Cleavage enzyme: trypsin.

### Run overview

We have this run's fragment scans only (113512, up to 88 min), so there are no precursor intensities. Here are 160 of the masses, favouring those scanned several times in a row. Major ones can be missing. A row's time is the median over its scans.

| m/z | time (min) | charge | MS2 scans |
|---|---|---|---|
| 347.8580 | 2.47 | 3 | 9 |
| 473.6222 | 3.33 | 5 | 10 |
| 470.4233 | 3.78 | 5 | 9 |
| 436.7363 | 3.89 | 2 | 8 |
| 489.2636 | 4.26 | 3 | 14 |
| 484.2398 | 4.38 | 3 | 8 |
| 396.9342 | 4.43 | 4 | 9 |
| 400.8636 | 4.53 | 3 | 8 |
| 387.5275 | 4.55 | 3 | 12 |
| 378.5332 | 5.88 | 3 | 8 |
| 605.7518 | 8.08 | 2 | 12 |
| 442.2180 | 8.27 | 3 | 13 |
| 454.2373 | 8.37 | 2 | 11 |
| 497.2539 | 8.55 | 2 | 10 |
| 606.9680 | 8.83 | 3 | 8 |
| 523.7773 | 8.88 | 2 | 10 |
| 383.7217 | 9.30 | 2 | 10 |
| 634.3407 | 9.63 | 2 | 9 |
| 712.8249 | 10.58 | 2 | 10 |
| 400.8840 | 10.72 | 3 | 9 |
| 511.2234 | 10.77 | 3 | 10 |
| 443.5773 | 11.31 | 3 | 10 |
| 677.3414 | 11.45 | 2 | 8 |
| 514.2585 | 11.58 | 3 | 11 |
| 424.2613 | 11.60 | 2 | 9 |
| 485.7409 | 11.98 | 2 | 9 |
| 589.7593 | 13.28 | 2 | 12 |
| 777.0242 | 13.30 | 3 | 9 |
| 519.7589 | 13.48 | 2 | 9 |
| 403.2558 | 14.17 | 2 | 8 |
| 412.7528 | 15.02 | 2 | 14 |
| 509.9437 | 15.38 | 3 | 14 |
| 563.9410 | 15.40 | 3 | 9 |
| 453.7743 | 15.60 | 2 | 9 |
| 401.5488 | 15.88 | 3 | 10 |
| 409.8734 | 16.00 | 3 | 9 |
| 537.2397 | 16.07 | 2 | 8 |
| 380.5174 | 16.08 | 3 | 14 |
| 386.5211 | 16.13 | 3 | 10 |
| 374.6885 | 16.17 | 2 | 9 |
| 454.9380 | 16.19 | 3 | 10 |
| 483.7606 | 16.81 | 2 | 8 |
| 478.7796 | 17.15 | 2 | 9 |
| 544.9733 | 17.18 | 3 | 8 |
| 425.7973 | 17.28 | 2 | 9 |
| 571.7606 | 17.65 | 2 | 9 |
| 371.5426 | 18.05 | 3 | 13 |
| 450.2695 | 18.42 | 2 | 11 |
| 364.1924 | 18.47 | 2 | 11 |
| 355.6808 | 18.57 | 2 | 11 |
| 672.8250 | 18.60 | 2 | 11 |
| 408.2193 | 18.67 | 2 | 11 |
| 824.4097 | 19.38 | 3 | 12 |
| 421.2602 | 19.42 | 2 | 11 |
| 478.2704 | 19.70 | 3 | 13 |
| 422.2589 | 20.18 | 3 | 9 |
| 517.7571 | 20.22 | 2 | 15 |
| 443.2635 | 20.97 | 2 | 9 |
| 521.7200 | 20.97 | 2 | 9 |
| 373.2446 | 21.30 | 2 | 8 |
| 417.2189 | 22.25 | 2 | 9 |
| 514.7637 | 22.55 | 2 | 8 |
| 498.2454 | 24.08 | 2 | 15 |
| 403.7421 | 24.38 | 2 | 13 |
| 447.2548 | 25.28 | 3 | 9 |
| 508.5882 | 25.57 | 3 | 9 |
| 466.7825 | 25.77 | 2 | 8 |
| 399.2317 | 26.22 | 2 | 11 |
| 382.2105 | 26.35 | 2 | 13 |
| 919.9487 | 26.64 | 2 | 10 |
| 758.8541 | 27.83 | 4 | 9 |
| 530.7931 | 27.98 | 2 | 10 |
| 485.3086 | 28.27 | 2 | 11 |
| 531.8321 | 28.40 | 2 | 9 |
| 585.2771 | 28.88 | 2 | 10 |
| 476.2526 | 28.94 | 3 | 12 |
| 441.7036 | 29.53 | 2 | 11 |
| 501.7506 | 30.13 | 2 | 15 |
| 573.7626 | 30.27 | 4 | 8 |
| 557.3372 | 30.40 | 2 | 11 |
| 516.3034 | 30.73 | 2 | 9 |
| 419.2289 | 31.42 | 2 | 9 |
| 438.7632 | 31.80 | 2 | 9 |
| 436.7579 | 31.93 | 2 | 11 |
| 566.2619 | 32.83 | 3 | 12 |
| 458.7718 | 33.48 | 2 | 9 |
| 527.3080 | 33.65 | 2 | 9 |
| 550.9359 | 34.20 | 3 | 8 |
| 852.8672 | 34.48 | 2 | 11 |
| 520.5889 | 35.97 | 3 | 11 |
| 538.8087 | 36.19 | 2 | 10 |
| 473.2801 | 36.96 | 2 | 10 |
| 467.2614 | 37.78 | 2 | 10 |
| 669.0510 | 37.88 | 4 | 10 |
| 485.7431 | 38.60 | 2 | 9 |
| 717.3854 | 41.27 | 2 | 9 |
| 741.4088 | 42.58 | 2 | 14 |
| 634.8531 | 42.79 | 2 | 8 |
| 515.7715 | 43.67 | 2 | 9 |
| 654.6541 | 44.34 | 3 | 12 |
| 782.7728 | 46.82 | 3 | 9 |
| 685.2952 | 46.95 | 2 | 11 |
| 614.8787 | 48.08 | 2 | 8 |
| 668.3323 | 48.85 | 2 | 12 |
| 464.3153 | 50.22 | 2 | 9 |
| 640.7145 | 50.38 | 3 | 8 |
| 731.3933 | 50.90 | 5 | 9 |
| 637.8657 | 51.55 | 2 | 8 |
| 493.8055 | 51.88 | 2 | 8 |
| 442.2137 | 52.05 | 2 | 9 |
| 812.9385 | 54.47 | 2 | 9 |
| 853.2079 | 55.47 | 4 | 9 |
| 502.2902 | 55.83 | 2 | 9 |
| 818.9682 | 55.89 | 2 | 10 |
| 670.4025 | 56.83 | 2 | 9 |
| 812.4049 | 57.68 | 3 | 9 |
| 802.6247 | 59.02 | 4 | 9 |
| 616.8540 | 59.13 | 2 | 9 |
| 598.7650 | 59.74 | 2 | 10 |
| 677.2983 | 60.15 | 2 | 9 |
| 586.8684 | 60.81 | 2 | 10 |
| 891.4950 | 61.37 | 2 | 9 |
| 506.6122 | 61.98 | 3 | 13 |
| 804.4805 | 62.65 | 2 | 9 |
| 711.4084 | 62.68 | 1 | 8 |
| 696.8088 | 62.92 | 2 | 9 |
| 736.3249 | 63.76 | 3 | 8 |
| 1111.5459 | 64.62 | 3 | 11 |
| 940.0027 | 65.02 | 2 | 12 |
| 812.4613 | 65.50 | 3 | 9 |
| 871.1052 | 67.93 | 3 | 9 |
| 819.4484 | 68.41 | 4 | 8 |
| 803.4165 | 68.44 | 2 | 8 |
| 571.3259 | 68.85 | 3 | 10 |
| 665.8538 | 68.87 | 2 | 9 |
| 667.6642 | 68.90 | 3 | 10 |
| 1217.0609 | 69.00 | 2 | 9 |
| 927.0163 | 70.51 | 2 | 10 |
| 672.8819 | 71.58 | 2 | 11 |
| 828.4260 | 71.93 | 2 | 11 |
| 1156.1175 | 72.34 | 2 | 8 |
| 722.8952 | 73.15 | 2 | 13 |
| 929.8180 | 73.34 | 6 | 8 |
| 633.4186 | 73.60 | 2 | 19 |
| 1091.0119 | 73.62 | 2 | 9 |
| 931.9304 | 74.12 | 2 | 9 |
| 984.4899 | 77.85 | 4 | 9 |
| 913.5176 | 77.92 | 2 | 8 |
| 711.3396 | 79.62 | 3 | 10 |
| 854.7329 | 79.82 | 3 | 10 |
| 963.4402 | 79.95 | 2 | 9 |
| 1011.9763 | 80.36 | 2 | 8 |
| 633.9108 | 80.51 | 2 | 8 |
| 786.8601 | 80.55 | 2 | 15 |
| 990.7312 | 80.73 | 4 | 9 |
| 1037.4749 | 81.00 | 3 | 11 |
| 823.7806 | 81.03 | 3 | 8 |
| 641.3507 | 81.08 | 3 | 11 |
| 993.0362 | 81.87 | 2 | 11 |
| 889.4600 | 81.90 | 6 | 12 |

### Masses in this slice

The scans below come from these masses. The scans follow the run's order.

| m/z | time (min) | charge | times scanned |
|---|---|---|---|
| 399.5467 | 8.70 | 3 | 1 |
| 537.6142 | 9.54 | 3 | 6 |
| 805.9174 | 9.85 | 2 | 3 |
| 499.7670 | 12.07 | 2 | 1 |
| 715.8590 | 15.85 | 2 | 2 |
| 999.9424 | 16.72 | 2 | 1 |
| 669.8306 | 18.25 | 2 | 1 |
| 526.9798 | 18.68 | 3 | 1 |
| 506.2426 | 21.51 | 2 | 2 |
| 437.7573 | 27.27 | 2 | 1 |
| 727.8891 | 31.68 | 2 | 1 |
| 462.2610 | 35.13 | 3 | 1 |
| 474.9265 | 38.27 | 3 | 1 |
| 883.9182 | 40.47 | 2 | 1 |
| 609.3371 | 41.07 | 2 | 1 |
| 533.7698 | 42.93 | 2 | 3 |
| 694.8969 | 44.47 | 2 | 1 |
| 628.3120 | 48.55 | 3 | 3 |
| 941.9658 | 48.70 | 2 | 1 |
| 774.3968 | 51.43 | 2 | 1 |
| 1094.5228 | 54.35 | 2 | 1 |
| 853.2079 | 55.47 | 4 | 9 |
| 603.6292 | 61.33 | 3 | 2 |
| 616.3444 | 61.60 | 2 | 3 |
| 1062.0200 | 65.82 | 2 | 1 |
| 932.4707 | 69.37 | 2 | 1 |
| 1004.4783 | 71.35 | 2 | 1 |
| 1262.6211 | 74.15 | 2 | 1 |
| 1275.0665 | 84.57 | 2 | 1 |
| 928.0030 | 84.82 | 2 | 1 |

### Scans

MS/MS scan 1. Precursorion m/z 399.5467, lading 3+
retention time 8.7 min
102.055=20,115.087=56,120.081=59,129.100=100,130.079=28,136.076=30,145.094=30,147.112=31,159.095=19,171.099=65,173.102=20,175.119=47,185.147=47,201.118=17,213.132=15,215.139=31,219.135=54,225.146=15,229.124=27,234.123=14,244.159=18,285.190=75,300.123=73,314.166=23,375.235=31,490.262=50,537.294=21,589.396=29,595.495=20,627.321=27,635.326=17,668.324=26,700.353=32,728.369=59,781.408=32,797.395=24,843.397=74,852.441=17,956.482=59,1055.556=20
Ion assignments:
- 147.11: y1 +K
- 668.32: y5
- 781.41: y6 +L
- 852.44: y7 +A
- 215.14: a2
- 102.06: immonium E
- 136.08: immonium Y
Likeliest peptide: LETALDDYKK as its M+1 isotope
Probability correct: 0.75
Alternatives: something unlisted 0.25

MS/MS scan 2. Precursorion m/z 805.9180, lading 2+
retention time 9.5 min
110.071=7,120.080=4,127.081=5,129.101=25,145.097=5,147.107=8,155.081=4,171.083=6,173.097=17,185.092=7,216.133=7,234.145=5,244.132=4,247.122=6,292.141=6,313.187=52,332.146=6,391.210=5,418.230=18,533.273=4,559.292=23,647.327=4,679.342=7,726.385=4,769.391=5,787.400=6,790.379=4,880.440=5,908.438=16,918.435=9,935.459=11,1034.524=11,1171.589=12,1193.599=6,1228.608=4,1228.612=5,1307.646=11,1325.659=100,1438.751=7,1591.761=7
Ion assignments:
- 234.15: y2 +SK
- 418.23: y4 +PS
- 679.34: y7 +GGF
- 935.46: y9 +QQ
- 1034.52: y10 +V
- 1171.59: y11 +H
- 1228.61: y12 +G
- 1325.66: y13 +P
- 1438.75: y14 +I
- 1193.60: b12
- 216.13: y2-H2O
- 790.38: y8-NH3
- 918.44: y9-NH3
- 1307.65: y13-H2O
- 155.08: b2-H2O
- 145.10: a2
- 185.09: internal PS
- 292.14: internal PGH
- 391.21: internal PGHV
- 647.33: internal PGHVQQ
- 110.07: immonium H
- 120.08: immonium F
Likeliest peptide: TAIPGHVQQGGFPSSK
Probability correct: 0.99
Alternatives: none

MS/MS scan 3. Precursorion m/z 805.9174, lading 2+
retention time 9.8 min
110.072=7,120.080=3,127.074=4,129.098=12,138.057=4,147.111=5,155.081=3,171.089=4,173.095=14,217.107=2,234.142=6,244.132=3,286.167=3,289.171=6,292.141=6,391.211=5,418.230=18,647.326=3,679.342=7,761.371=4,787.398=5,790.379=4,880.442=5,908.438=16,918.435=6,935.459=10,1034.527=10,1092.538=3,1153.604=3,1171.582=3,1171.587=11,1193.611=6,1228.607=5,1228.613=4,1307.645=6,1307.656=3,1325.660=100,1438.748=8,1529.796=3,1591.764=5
The same precursor as scan 2 and at about the same time. The peaks in common include that scan's y4, y7, y9, y10, y11, y12, y13 and y14.
Ion assignments:
- 147.11: y1 +K
- 234.14: y2 +S
- 418.23: y4 +PS
- 679.34: y7 +GGF
- 935.46: y9 +QQ
- 1034.53: y10 +V
- 1171.59: y11 +H
- 1228.61: y12 +G
- 1325.66: y13 +P
- 1438.75: y14 +I
- 173.10: b2 +TA
- 1193.61: b12
- 790.38: y8-NH3
- 918.44: y9-NH3
- 1307.65: y13-H2O
- 155.08: b2-H2O
- 292.14: internal PGH
- 391.21: internal PGHV
- 647.33: internal PGHVQQ
- 110.07: immonium H
- 120.08: immonium F
Likeliest peptide: TAIPGHVQQGGFPSSK
Probability correct: 0.99
Alternatives: none

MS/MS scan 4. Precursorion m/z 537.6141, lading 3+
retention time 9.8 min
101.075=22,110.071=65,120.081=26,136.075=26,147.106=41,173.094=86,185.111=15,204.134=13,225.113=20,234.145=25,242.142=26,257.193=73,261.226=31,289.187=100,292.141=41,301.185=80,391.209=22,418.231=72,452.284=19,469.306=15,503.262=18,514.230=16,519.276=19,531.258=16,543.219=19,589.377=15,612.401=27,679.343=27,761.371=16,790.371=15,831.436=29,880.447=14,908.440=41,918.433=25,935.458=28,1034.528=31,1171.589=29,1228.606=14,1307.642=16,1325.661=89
The same neutral mass as scan 3, in a different charge state and at about the same time. Recurring here: scan 3's y2, y4, y7, y9, y10, y11, y12 and y13.
Ion assignments:
- 234.15: y2 +SK
- 418.23: y4 +PS
- 679.34: y7 +GGF
- 935.46: y9 +QQ
- 1034.53: y10 +V
- 1171.59: y11 +H
- 1228.61: y12 +G
- 1325.66: y13 +P
- 173.09: b2 +TA
- 790.37: y8-NH3
- 918.43: y9-NH3
- 1307.64: y13-H2O
- 292.14: internal PGH
- 391.21: internal PGHV
- 110.07: immonium H
- 120.08: immonium F
Likeliest peptide: TAIPGHVQQGGFPSSK
Probability correct: 0.99
Alternatives: none

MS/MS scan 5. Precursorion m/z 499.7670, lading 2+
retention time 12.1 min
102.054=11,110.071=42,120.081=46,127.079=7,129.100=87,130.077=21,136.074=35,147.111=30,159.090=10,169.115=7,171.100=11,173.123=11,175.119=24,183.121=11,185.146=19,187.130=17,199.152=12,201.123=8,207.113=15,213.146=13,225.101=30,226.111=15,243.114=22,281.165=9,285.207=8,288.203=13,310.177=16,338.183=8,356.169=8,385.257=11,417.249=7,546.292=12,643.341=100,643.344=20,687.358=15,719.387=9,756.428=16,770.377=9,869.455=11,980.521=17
Ion assignments:
- 175.12: y1 +R
- 288.20: y2 +L
- 417.25: y3 +E
- 546.29: y4 +E
- 643.34: y5 +P
- 756.43: y6 +I
- 225.10: b2-H2O
- 338.18: b3-H2O
- 102.05: immonium E
Likeliest peptide: QNIPEELR
Probability correct: 0.98
Alternatives: none

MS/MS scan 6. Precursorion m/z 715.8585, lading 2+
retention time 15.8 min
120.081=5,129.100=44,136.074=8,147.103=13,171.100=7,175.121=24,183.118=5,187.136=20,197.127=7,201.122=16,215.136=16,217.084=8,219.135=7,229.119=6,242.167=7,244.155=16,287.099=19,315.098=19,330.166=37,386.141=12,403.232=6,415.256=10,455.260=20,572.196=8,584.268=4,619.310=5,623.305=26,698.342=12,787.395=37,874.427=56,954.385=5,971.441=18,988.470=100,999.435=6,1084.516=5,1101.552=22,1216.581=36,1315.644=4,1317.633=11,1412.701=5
Ion assignments:
- 175.12: y1 +R
- 403.23: y3 +ID
- 619.31: y5 +SE
- 787.40: y7 +AP
- 874.43: y8 +S
- 988.47: y9 +N
- 1101.55: y10 +I
- 1216.58: y11 +D
- 1317.63: y12 +T
- 215.14: b2 +IT
- 330.17: b3 +D
- 971.44: y9-NH3
- 1084.52: y10-NH3
- 197.13: b2-H2O
- 698.34: b7-NH3
- 201.12: internal DI-CO
- 229.12: internal DI
Likeliest peptide: ITDINSAPSEIDR
Probability correct: 0.99
Alternatives: none

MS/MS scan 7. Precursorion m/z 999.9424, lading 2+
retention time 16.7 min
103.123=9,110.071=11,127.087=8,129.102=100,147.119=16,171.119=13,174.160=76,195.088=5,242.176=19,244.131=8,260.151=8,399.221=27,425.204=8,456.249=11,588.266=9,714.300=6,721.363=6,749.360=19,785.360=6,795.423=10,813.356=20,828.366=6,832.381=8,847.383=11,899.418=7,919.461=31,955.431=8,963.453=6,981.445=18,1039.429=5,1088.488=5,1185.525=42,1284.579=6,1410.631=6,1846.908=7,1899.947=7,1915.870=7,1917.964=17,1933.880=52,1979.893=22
Ion assignments:
- 425.20: y3 +YDK
- 588.27: y4 +Y
- 1088.49: y8
- 1185.53: y9 +P
- 1284.58: y10 +V
- 195.09: b2 +HG
- 714.30: b6
- 813.36: b7 +V
- 1410.63: b12
- 129.10: y1-H2O
- 244.13: y2-H2O
- 749.36: b7-CH4SO
- 785.36: a7
- 110.07: immonium H
Likeliest peptide: HGM[Oxidation]KDEVPGWQEYYDK as its M+1 isotope
Probability correct: 0.90
Alternatives: none

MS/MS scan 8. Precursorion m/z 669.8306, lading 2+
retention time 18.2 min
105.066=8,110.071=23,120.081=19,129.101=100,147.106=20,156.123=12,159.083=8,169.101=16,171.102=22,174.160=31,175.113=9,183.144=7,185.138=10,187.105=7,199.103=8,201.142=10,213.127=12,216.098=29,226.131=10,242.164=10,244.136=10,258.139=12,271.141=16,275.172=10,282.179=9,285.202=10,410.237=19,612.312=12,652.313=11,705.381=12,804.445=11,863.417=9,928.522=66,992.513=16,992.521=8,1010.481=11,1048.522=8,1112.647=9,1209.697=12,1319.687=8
Ion assignments:
- 275.17: y2 +QK
- 863.42: y8
- 1010.48: y9 +F
- 216.10: b2 +SQ
- 129.10: y1-H2O
- 120.08: immonium F
Likeliest peptide: SQIFSTAVDN[Deamidated]QK
Probability correct: 0.65
Alternatives: something unlisted 0.35

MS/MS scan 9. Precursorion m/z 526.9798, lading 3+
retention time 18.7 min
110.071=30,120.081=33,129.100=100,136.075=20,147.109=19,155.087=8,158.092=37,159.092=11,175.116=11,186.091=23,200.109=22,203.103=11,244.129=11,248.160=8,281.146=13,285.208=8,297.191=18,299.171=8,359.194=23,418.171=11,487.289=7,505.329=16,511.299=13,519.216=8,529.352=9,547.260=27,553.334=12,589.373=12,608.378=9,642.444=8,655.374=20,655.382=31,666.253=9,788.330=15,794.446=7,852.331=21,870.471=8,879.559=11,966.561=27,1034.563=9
Ion assignments:
- 359.19: y4
- 487.29: y5 +K
- 655.37: y7 +PA
- 966.56: y10 +PTL
- 299.17: b3 +NAI
- 511.30: b10^2
- 244.13: y3-H2O
- 794.45: b8-NH3
- 158.09: a2
- 297.19: internal PAK
- 608.38: internal PTLPAK
Likeliest peptide: NAISVKPTLPAKPVGS
Probability correct: 0.90
Alternatives: none

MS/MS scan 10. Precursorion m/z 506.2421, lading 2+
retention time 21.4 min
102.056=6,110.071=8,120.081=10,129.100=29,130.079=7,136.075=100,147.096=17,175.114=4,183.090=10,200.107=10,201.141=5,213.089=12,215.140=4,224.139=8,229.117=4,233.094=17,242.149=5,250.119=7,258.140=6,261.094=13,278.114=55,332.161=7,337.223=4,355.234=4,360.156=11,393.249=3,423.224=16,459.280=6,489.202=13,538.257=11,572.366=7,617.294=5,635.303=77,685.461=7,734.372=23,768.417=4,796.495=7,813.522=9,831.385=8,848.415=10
Ion assignments:
- 423.22: y3 +FEK
- 635.30: y5 +PD
- 734.37: y6 +V
- 848.42: y7 +N
- 278.11: b2 +YN
- 617.29: y5-H2O
- 831.39: y7-NH3
- 360.16: b3-NH3
- 250.12: a2
- 213.09: internal PD
- 489.20: internal PDFE
- 102.06: immonium E
- 120.08: immonium F
- 136.08: immonium Y
Likeliest peptide: YNVPDFEK
Probability correct: 0.99
Alternatives: none

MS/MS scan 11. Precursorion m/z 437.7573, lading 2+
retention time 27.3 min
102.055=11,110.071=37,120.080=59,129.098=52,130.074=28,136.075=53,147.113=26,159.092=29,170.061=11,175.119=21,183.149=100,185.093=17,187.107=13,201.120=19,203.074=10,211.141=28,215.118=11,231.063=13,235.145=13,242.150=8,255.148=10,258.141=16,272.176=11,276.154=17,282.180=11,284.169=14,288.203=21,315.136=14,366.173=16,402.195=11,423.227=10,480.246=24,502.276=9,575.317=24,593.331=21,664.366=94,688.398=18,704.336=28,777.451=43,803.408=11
Ion assignments:
- 147.11: y1 +K
- 276.15: y2 +E
- 423.23: y3 +F
- 480.25: y4 +G
- 593.33: y5 +L
- 664.37: y6 +A
- 777.45: y7 +I
- 211.14: b2 +PI
- 282.18: b3 +A
- 258.14: y2-H2O
- 575.32: y5-H2O
- 183.15: a2
- 242.15: internal ALG
- 102.06: immonium E
- 120.08: immonium F
Likeliest peptide: PIALGFEK
Probability correct: 0.99
Alternatives: none

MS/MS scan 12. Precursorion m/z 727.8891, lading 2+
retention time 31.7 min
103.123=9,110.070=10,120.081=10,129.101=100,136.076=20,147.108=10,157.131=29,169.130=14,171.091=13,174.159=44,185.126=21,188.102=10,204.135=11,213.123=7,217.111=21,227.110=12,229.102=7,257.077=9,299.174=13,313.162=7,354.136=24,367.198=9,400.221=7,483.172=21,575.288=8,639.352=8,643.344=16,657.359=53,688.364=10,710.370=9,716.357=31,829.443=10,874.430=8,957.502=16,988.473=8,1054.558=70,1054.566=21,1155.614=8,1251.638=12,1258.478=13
Ion assignments:
- 204.14: y2 +GK
- 367.20: y3 +Y
- 643.34: y5 +YL
- 829.44: y7 +SV
- 957.50: y9 +GA
- 1054.56: y10 +P
- 1155.61: y11 +T
- 185.13: b2 +AL
- 299.17: b3 +N
- 400.22: b4 +T
- 129.10: y1-H2O
- 1251.64: y12-H2O
- 157.13: a2
- 136.08: immonium Y
Likeliest peptide: ALNTPGASVYLYGK as its M+1 isotope
Probability correct: 0.99
Alternatives: none

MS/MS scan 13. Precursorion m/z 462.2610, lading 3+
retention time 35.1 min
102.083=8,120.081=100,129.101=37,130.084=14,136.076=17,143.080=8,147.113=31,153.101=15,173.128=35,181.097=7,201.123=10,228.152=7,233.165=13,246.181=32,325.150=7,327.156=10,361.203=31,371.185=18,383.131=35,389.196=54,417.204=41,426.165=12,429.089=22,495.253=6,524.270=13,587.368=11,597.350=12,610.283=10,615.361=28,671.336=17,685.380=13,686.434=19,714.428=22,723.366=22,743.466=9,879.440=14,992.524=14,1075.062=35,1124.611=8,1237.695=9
Ion assignments:
- 147.11: y1 +K
- 246.18: y2 +V
- 361.20: y3 +D
- 524.27: y4 +Y
- 671.34: y5 +F
- 1124.61: y9
- 1237.70: y10 +I
- 615.36: b5
- 714.43: b6 +V
- 129.10: y1-H2O
- 130.08: y1-NH3
- 597.35: b5-H2O
- 233.17: a2
- 587.37: a5
- 686.43: a6
- 173.13: internal TV-CO
- 201.12: internal TV
- 426.17: internal FYD
- 120.08: immonium F
- 136.08: immonium Y
Likeliest peptide: FIRPTVFYDVK
Probability correct: 0.99
Alternatives: none

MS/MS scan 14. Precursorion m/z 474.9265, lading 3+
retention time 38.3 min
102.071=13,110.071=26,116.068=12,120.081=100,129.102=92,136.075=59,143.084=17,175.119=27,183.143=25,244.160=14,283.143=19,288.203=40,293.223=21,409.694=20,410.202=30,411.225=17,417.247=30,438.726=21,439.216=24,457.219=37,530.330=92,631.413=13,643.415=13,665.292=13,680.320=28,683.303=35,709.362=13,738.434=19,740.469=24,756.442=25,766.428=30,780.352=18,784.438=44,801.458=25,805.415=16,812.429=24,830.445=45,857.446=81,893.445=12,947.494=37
Ion assignments:
- 175.12: y1 +R
- 288.20: y2 +I
- 417.25: y3 +E
- 530.33: y4 +L
- 643.42: y5 +L
- 740.47: y6 +P
- 683.30: b5
- 780.35: b6 +P
- 893.45: b7 +L
- 665.29: b5-H2O
- 283.14: a2
- 120.08: immonium F
- 136.08: immonium Y
Likeliest peptide: YFKEDPLLEIR
Probability correct: 0.99
Alternatives: none

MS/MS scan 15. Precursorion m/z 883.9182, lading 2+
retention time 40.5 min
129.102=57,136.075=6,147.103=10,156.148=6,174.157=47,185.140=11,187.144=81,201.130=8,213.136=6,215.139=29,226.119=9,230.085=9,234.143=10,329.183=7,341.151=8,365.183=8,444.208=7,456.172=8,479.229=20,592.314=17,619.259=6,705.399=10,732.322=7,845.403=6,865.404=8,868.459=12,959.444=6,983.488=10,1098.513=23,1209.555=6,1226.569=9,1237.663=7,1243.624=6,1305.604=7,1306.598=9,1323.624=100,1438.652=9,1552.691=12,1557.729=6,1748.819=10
Ion assignments:
- 234.14: y2 +SK
- 365.18: y3 +M
- 479.23: y4 +N
- 592.31: y5 +L
- 705.40: y6 +L
- 868.46: y7 +Y
- 983.49: y8 +D
- 1098.51: y9 +D
- 1226.57: y10 +Q
- 1323.62: y11 +P
- 1438.65: y12 +D
- 1552.69: y13 +N
- 215.14: b2 +TI
- 329.18: b3 +N
- 444.21: b4 +D
- 129.10: y1-H2O
- 1209.56: y10-NH3
- 1305.60: y11-H2O
- 1306.60: y11-NH3
- 187.14: a2
- 226.12: internal PQ
- 456.17: internal DPQD
- 732.32: internal PQDDYL
- 136.08: immonium Y
Likeliest peptide: TINDPQDDYLLNMSK
Probability correct: 0.99
Alternatives: none

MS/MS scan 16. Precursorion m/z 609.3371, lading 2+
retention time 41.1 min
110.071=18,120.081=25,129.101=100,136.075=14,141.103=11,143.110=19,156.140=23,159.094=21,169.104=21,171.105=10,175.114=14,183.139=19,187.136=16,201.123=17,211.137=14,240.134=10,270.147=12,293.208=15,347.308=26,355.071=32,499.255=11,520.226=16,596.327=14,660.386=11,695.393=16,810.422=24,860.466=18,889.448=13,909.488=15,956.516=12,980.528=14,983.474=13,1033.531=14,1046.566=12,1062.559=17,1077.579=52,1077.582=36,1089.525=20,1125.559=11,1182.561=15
Ion assignments:
- 660.39: y6
- 860.47: y8 +EA
- 1046.57: y10 +SV
- 240.13: b3-H2O
Likeliest peptide: AVSVEAGMIALR as its M+1 isotope
Probability correct: 0.75
Alternatives: something unlisted 0.25

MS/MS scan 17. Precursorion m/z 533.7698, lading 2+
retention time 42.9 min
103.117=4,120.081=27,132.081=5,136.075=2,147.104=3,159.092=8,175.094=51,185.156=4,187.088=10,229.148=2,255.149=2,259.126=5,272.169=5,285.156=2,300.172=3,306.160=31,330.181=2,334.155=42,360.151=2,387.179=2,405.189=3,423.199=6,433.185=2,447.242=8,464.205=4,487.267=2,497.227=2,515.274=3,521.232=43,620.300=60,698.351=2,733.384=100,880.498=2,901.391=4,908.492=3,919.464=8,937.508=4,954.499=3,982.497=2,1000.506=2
Ion assignments:
- 521.23: y5
- 620.30: y6 +V
- 733.38: y7 +L
- 919.46: y8 +W
- 334.16: b2 +FW
- 447.24: b3 +L
- 360.15: y3-NH3
- 306.16: a2
- 300.17: internal WL
- 120.08: immonium F
- 159.09: immonium W
Likeliest peptide: FWLVGSSDR
Probability correct: 0.99
Alternatives: none

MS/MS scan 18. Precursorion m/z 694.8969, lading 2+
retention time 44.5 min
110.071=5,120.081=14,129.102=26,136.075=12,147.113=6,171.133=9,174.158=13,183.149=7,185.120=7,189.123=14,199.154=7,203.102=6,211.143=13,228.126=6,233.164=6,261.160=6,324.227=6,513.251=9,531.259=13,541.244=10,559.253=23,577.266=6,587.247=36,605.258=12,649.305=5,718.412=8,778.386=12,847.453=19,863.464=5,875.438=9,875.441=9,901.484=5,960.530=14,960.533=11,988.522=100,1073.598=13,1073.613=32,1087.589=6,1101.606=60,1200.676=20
Ion assignments:
- 189.12: y2 +VA
- 211.14: b2 +LP
- 324.23: b3 +L
- 988.52: b11
- 1101.61: b12 +I
- 1200.68: b13 +V
- 183.15: a2
- 960.53: a11
- 1073.61: a12
- 110.07: immonium H
Likeliest peptide: LPLVGGHEGAGIVVA
Probability correct: 0.65
Alternatives: something unlisted 0.35

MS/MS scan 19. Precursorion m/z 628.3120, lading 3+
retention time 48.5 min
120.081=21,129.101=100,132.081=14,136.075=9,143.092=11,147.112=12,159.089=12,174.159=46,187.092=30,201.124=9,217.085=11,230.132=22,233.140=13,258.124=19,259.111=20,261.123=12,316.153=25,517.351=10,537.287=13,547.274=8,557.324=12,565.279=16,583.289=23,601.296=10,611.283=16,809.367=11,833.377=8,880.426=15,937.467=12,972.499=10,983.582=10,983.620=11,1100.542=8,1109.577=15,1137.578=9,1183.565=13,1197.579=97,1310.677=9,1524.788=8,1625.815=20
Ion assignments:
- 147.11: y1 +K
- 809.37: y7
- 937.47: y8 +K
- 1100.54: y9 +Y
- 1197.58: y10 +P
- 1310.68: y11 +L
- 1524.79: y13 +DV
- 1625.82: y14 +T
- 258.12: b2 +AW
- 833.38: b14^2
- 129.10: y1-H2O
- 201.12: y2-NH3
- 230.13: a2
- 316.15: internal TDV
- 120.08: immonium F
- 136.08: immonium Y
- 159.09: immonium W
Likeliest peptide: AWTDVLPYKDAEEFAK
Probability correct: 0.99
Alternatives: none

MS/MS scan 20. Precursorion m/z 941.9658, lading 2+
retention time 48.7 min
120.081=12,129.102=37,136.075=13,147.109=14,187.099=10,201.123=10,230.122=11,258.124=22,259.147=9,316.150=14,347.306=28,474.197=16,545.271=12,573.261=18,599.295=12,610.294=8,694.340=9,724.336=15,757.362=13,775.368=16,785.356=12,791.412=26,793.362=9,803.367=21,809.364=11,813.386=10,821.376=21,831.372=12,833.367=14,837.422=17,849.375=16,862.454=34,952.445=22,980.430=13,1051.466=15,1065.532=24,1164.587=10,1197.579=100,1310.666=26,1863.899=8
Same neutral mass as scan 19, at another charge and at about the same time. Shared peaks include that scan's b2, y7, y10 and y11.
Ion assignments:
- 694.34: y6
- 809.36: y7 +D
- 1197.58: y10 +PYK
- 599.30: y10^2
- 1310.67: y11 +L
- 258.12: b2 +AW
- 474.20: b4 +TD
- 573.26: b5 +V
- 129.10: y1-H2O
- 201.12: y2-NH3
- 545.27: a5
- 316.15: internal TDV
- 120.08: immonium F
- 136.08: immonium Y
Likeliest peptide: AWTDVLPYKDAEEFAK
Probability correct: 0.90
Alternatives: none

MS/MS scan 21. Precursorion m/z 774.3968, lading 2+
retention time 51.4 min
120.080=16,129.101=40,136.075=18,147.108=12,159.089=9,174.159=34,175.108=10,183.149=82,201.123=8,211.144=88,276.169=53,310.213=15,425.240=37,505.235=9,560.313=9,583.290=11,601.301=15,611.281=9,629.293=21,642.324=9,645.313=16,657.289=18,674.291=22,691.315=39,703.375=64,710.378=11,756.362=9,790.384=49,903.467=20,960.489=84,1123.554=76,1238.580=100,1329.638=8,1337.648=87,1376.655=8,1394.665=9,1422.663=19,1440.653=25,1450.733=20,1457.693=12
Ion assignments:
- 276.17: y2 +TR
- 505.24: y4 +ND
- 691.32: y5 +W
- 790.38: y6 +V
- 903.47: y7 +I
- 960.49: y8 +G
- 1123.55: y9 +Y
- 1238.58: y10 +D
- 1337.65: y11 +V
- 1450.73: y12 +L
- 211.14: b2 +PL
- 310.21: b3 +V
- 425.24: b4 +D
- 674.29: y5-NH3
- 611.28: y10-NH3^2
- 183.15: a2
- 136.08: immonium Y
- 159.09: immonium W
Likeliest peptide: PLVDYGIVWNDTR
Probability correct: 0.99
Alternatives: none

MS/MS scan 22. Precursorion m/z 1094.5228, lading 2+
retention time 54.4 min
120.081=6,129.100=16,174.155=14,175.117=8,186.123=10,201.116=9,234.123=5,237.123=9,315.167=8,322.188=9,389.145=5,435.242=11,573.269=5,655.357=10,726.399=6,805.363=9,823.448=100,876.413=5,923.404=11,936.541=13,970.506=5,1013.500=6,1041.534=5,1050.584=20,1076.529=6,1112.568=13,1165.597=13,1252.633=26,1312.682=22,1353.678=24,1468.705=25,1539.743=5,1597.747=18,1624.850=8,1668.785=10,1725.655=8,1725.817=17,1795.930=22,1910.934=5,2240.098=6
Ion assignments:
- 175.12: y1 +R
- 322.19: y2 +F
- 655.36: y5 +GYI
- 726.40: y6 +A
- 823.45: y7 +P
- 936.54: y8 +L
- 1050.58: y9 +N
- 1165.60: y10 +D
- 1252.63: y11 +S
- 1353.68: y12 +T
- 1468.71: y13 +D
- 1597.75: y14 +E
- 1668.79: y15 +A
- 1725.82: y16 +G
- 315.17: b3 +LSN
- 573.27: b6-NH3
- 120.08: immonium F
Likeliest peptide: LSNFGAEDTSDNLPAGYIFR as its M+1 isotope
Probability correct: 0.99
Alternatives: none

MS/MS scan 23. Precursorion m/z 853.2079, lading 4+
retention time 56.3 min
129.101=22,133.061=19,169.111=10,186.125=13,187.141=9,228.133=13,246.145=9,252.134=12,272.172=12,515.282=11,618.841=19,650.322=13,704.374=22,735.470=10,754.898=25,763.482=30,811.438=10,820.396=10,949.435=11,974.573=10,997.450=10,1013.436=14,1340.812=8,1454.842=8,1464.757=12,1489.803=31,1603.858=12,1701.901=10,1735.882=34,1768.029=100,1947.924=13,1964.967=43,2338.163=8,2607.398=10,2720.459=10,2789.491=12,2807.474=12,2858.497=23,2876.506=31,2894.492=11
Ion assignments: no ion series assigned
Likeliest peptide: not identified

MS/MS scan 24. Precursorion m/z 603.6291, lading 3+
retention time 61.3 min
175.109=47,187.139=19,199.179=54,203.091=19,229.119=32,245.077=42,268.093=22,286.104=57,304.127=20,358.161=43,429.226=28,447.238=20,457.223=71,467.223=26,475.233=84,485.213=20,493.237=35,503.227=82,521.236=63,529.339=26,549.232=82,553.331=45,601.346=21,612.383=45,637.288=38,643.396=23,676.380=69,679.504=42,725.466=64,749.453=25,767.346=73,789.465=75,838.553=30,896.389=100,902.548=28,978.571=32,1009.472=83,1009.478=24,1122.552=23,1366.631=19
Ion assignments:
- 467.22: y3 +YER
- 767.35: y5 +YH
- 896.39: y6 +E
- 1009.47: y7 +L
- 1122.55: y8 +L
- 1366.63: y10 +DE
Likeliest peptide: ETVLDELLEYHYER
Probability correct: 0.90
Alternatives: none

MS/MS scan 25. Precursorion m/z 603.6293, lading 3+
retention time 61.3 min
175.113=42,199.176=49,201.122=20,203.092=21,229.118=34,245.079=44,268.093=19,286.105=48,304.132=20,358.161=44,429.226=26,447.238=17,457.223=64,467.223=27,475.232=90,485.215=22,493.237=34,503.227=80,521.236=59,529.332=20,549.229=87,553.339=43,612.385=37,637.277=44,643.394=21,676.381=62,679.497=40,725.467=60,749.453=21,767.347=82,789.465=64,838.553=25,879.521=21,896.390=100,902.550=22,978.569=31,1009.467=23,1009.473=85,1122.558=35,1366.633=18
Same precursor as scan 24 and at about the same time. Recurring here: scan 24's y3, y5, y6, y7, y8 and y10.
Ion assignments:
- 467.22: y3 +YER
- 767.35: y5 +YH
- 896.39: y6 +E
- 1009.47: y7 +L
- 1122.56: y8 +L
- 1366.63: y10 +DE
- 358.16: internal LDE
Likeliest peptide: ETVLDELLEYHYER
Probability correct: 0.90
Alternatives: none

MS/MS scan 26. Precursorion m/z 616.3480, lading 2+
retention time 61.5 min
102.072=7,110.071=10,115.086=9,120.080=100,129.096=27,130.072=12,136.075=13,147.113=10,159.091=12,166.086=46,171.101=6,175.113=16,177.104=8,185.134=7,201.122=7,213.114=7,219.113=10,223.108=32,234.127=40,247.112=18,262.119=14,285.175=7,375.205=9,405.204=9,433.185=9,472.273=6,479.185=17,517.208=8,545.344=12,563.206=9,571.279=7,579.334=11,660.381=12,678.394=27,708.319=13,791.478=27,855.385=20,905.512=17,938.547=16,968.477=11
Ion assignments:
- 166.09: y1 +F
- 223.11: y2 +G
- 678.39: b7
- 791.48: b8 +I
- 938.55: b9 +F
- 660.38: b7-H2O
- 219.11: internal FA
- 110.07: immonium H
- 120.08: immonium F
Likeliest peptide: LGAIHSVIFAGF
Probability correct: 0.99
Alternatives: none

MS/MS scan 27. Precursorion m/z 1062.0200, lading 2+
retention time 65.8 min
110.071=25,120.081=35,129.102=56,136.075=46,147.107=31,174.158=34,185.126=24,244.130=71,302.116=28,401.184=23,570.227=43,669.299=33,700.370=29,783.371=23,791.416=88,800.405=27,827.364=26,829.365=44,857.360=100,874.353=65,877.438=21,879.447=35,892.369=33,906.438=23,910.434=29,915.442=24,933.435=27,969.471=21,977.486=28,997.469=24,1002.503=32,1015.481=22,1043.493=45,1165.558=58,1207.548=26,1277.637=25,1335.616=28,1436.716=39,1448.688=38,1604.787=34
Ion assignments:
- 791.42: y7
- 906.44: y8 +D
- 977.49: y9 +A
- 1207.55: y11 +DD
- 1335.62: y12 +Q
- 1448.69: y13 +L
- 1604.79: y15 +GV
- 129.10: y1-H2O
- 1002.50: y19-NH3^2
- 302.12: b3-H2O
- 401.18: b4-H2O
Likeliest peptide: TMSVVGVLQDDADPMVSVMK as its M+1 isotope
Probability correct: 0.90
Alternatives: none

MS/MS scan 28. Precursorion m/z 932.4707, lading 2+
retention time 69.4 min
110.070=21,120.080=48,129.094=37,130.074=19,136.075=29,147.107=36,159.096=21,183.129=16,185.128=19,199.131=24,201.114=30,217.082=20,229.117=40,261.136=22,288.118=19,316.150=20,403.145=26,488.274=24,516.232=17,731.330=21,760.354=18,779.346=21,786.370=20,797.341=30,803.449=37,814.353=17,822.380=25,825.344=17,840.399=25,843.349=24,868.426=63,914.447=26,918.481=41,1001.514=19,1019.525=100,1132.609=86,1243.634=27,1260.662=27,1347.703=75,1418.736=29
Ion assignments:
- 803.45: y7
- 918.48: y8 +D
- 1019.53: y9 +T
- 1132.61: y10 +L
- 1260.66: y11 +Q
- 1347.70: y12 +S
- 1418.74: y13 +A
- 229.12: b2 +ID
- 316.15: b3 +S
- 516.23: b5 +EA
- 731.33: b7 +SQ
- 1001.51: y9-H2O
- 1243.63: y11-NH3
- 217.08: internal SE
- 288.12: internal SEA
- 403.15: internal DSEA
Likeliest peptide: IDSEASQLTDSIDDLLK as its M+1 isotope
Probability correct: 0.99
Alternatives: none

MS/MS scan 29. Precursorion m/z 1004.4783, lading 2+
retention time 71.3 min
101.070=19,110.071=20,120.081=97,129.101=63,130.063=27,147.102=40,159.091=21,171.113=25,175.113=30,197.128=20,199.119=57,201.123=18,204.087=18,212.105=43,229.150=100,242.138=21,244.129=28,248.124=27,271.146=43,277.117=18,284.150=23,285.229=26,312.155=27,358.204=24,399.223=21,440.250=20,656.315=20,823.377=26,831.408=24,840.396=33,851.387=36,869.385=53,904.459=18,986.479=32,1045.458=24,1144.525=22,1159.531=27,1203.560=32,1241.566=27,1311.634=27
Ion assignments: no ion series assigned
Likeliest peptide: not identified

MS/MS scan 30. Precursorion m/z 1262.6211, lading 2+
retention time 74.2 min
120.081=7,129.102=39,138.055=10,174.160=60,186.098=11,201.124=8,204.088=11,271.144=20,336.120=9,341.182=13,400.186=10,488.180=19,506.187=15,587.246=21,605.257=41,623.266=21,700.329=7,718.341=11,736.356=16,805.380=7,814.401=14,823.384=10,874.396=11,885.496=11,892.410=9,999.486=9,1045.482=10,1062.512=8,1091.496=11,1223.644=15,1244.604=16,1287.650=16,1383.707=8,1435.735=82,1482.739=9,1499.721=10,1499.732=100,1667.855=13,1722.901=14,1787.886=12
Ion assignments:
- 885.50: y7
- 1287.65: y10 +WTD
- 1499.73: y12 +PD
- 336.12: b3 +DGY
- 623.27: b6 +STV
- 736.36: b7 +I
- 823.38: b8 +S
- 1435.74: y12-CH4SO
- 506.19: b5-H2O
- 605.26: b6-H2O
- 718.34: b7-H2O
- 805.38: b8-H2O
- 892.41: b9-H2O
Likeliest peptide: DGYSTVISSIPDWTDLSIM[Oxidation]IHR as its M+2 isotope
Probability correct: 0.90
Alternatives: none

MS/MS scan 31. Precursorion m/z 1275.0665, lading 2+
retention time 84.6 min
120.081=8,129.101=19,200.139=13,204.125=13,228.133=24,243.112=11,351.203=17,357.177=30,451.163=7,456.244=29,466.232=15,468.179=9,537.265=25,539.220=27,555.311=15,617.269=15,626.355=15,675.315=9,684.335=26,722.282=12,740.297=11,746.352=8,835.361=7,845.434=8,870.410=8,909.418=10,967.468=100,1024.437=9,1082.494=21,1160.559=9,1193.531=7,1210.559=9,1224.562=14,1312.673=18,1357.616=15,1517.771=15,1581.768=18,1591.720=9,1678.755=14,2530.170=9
Ion assignments:
- 351.20: y3 +FGK
- 466.23: y4 +D
- 537.27: y5 +A
- 684.34: y6 +F
- 870.41: y7 +W
- 967.47: y8 +P
- 1082.49: y9 +D
- 1210.56: y10 +Q
- 1357.62: y11 +F
- 1591.72: y13 +SF
- 1678.76: y14 +S
- 243.11: b2 +QN
- 129.10: y1-H2O
- 1193.53: y10-NH3
- 468.18: b4-NH3
- 539.22: b5-NH3
- 740.30: b7-H2O
- 617.27: internal PWFAD
- 120.08: immonium F
Likeliest peptide: QNQNAN[Deamidated]SLSSFFQDPWFADFGK
Probability correct: 0.45
Alternatives: Q[Deamidated]NQNANSLSSFFQDPWFADFGK 0.20; QNQN[Deamidated]ANSLSSFFQDPWFADFGK 0.15; QNQNANSLSSFFQDPWFADFGK as its M+1 isotope 0.10; something unlisted 0.10

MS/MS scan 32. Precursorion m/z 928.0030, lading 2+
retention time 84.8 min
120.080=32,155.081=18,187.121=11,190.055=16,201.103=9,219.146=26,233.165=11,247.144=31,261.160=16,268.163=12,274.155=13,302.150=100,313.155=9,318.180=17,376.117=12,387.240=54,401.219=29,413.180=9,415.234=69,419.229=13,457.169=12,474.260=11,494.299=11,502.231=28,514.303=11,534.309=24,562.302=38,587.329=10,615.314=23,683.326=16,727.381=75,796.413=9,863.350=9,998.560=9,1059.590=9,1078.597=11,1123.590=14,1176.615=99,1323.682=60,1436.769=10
Ion assignments:
- 494.30: y4
- 1176.62: y10
- 1323.68: y11 +F
- 1436.77: y12 +I
- 247.14: b2 +VF
- 318.18: b3 +A
- 419.23: b4 +T
- 796.41: y14-NH3^2
- 401.22: b4-H2O
- 514.30: b5-H2O
- 683.33: internal PEDDLL
- 120.08: immonium F
Likeliest peptide: VFATIFPEDDLLLSFK
Probability correct: 0.90
Alternatives: none

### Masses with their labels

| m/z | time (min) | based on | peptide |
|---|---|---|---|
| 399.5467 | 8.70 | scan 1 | LETALDDYKK as its M+1 isotope (uncertain) |
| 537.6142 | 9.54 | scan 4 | TAIPGHVQQGGFPSSK |
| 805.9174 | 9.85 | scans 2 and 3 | TAIPGHVQQGGFPSSK |
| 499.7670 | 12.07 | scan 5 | QNIPEELR |
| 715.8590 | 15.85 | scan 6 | ITDINSAPSEIDR |
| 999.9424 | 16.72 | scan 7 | HGM[Oxidation]KDEVPGWQEYYDK as its M+1 isotope |
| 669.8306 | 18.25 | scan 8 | SQIFSTAVDN[Deamidated]QK (uncertain) |
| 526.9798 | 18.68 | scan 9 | NAISVKPTLPAKPVGS |
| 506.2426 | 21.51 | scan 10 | YNVPDFEK |
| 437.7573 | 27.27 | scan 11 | PIALGFEK |
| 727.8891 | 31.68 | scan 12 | ALNTPGASVYLYGK as its M+1 isotope |
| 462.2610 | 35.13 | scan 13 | FIRPTVFYDVK |
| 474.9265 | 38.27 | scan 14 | YFKEDPLLEIR |
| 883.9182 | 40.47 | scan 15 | TINDPQDDYLLNMSK |
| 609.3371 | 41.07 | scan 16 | AVSVEAGMIALR as its M+1 isotope (uncertain) |
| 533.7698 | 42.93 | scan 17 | FWLVGSSDR |
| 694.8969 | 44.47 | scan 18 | LPLVGGHEGAGIVVA (uncertain) |
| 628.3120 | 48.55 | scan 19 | AWTDVLPYKDAEEFAK |
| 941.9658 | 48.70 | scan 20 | AWTDVLPYKDAEEFAK |
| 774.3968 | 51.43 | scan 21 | PLVDYGIVWNDTR |
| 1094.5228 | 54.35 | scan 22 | LSNFGAEDTSDNLPAGYIFR as its M+1 isotope |
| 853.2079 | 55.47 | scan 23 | no label |
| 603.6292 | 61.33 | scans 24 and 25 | ETVLDELLEYHYER |
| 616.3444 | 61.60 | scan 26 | LGAIHSVIFAGF |
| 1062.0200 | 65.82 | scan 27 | TMSVVGVLQDDADPMVSVMK as its M+1 isotope |
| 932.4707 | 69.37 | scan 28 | IDSEASQLTDSIDDLLK as its M+1 isotope |
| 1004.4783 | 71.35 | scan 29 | no label |
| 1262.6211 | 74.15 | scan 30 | DGYSTVISSIPDWTDLSIM[Oxidation]IHR as its M+2 isotope |
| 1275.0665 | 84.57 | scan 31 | QNQNAN[Deamidated]SLSSFFQDPWFADFGK (uncertain) |
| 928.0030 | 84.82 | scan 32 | VFATIFPEDDLLLSFK |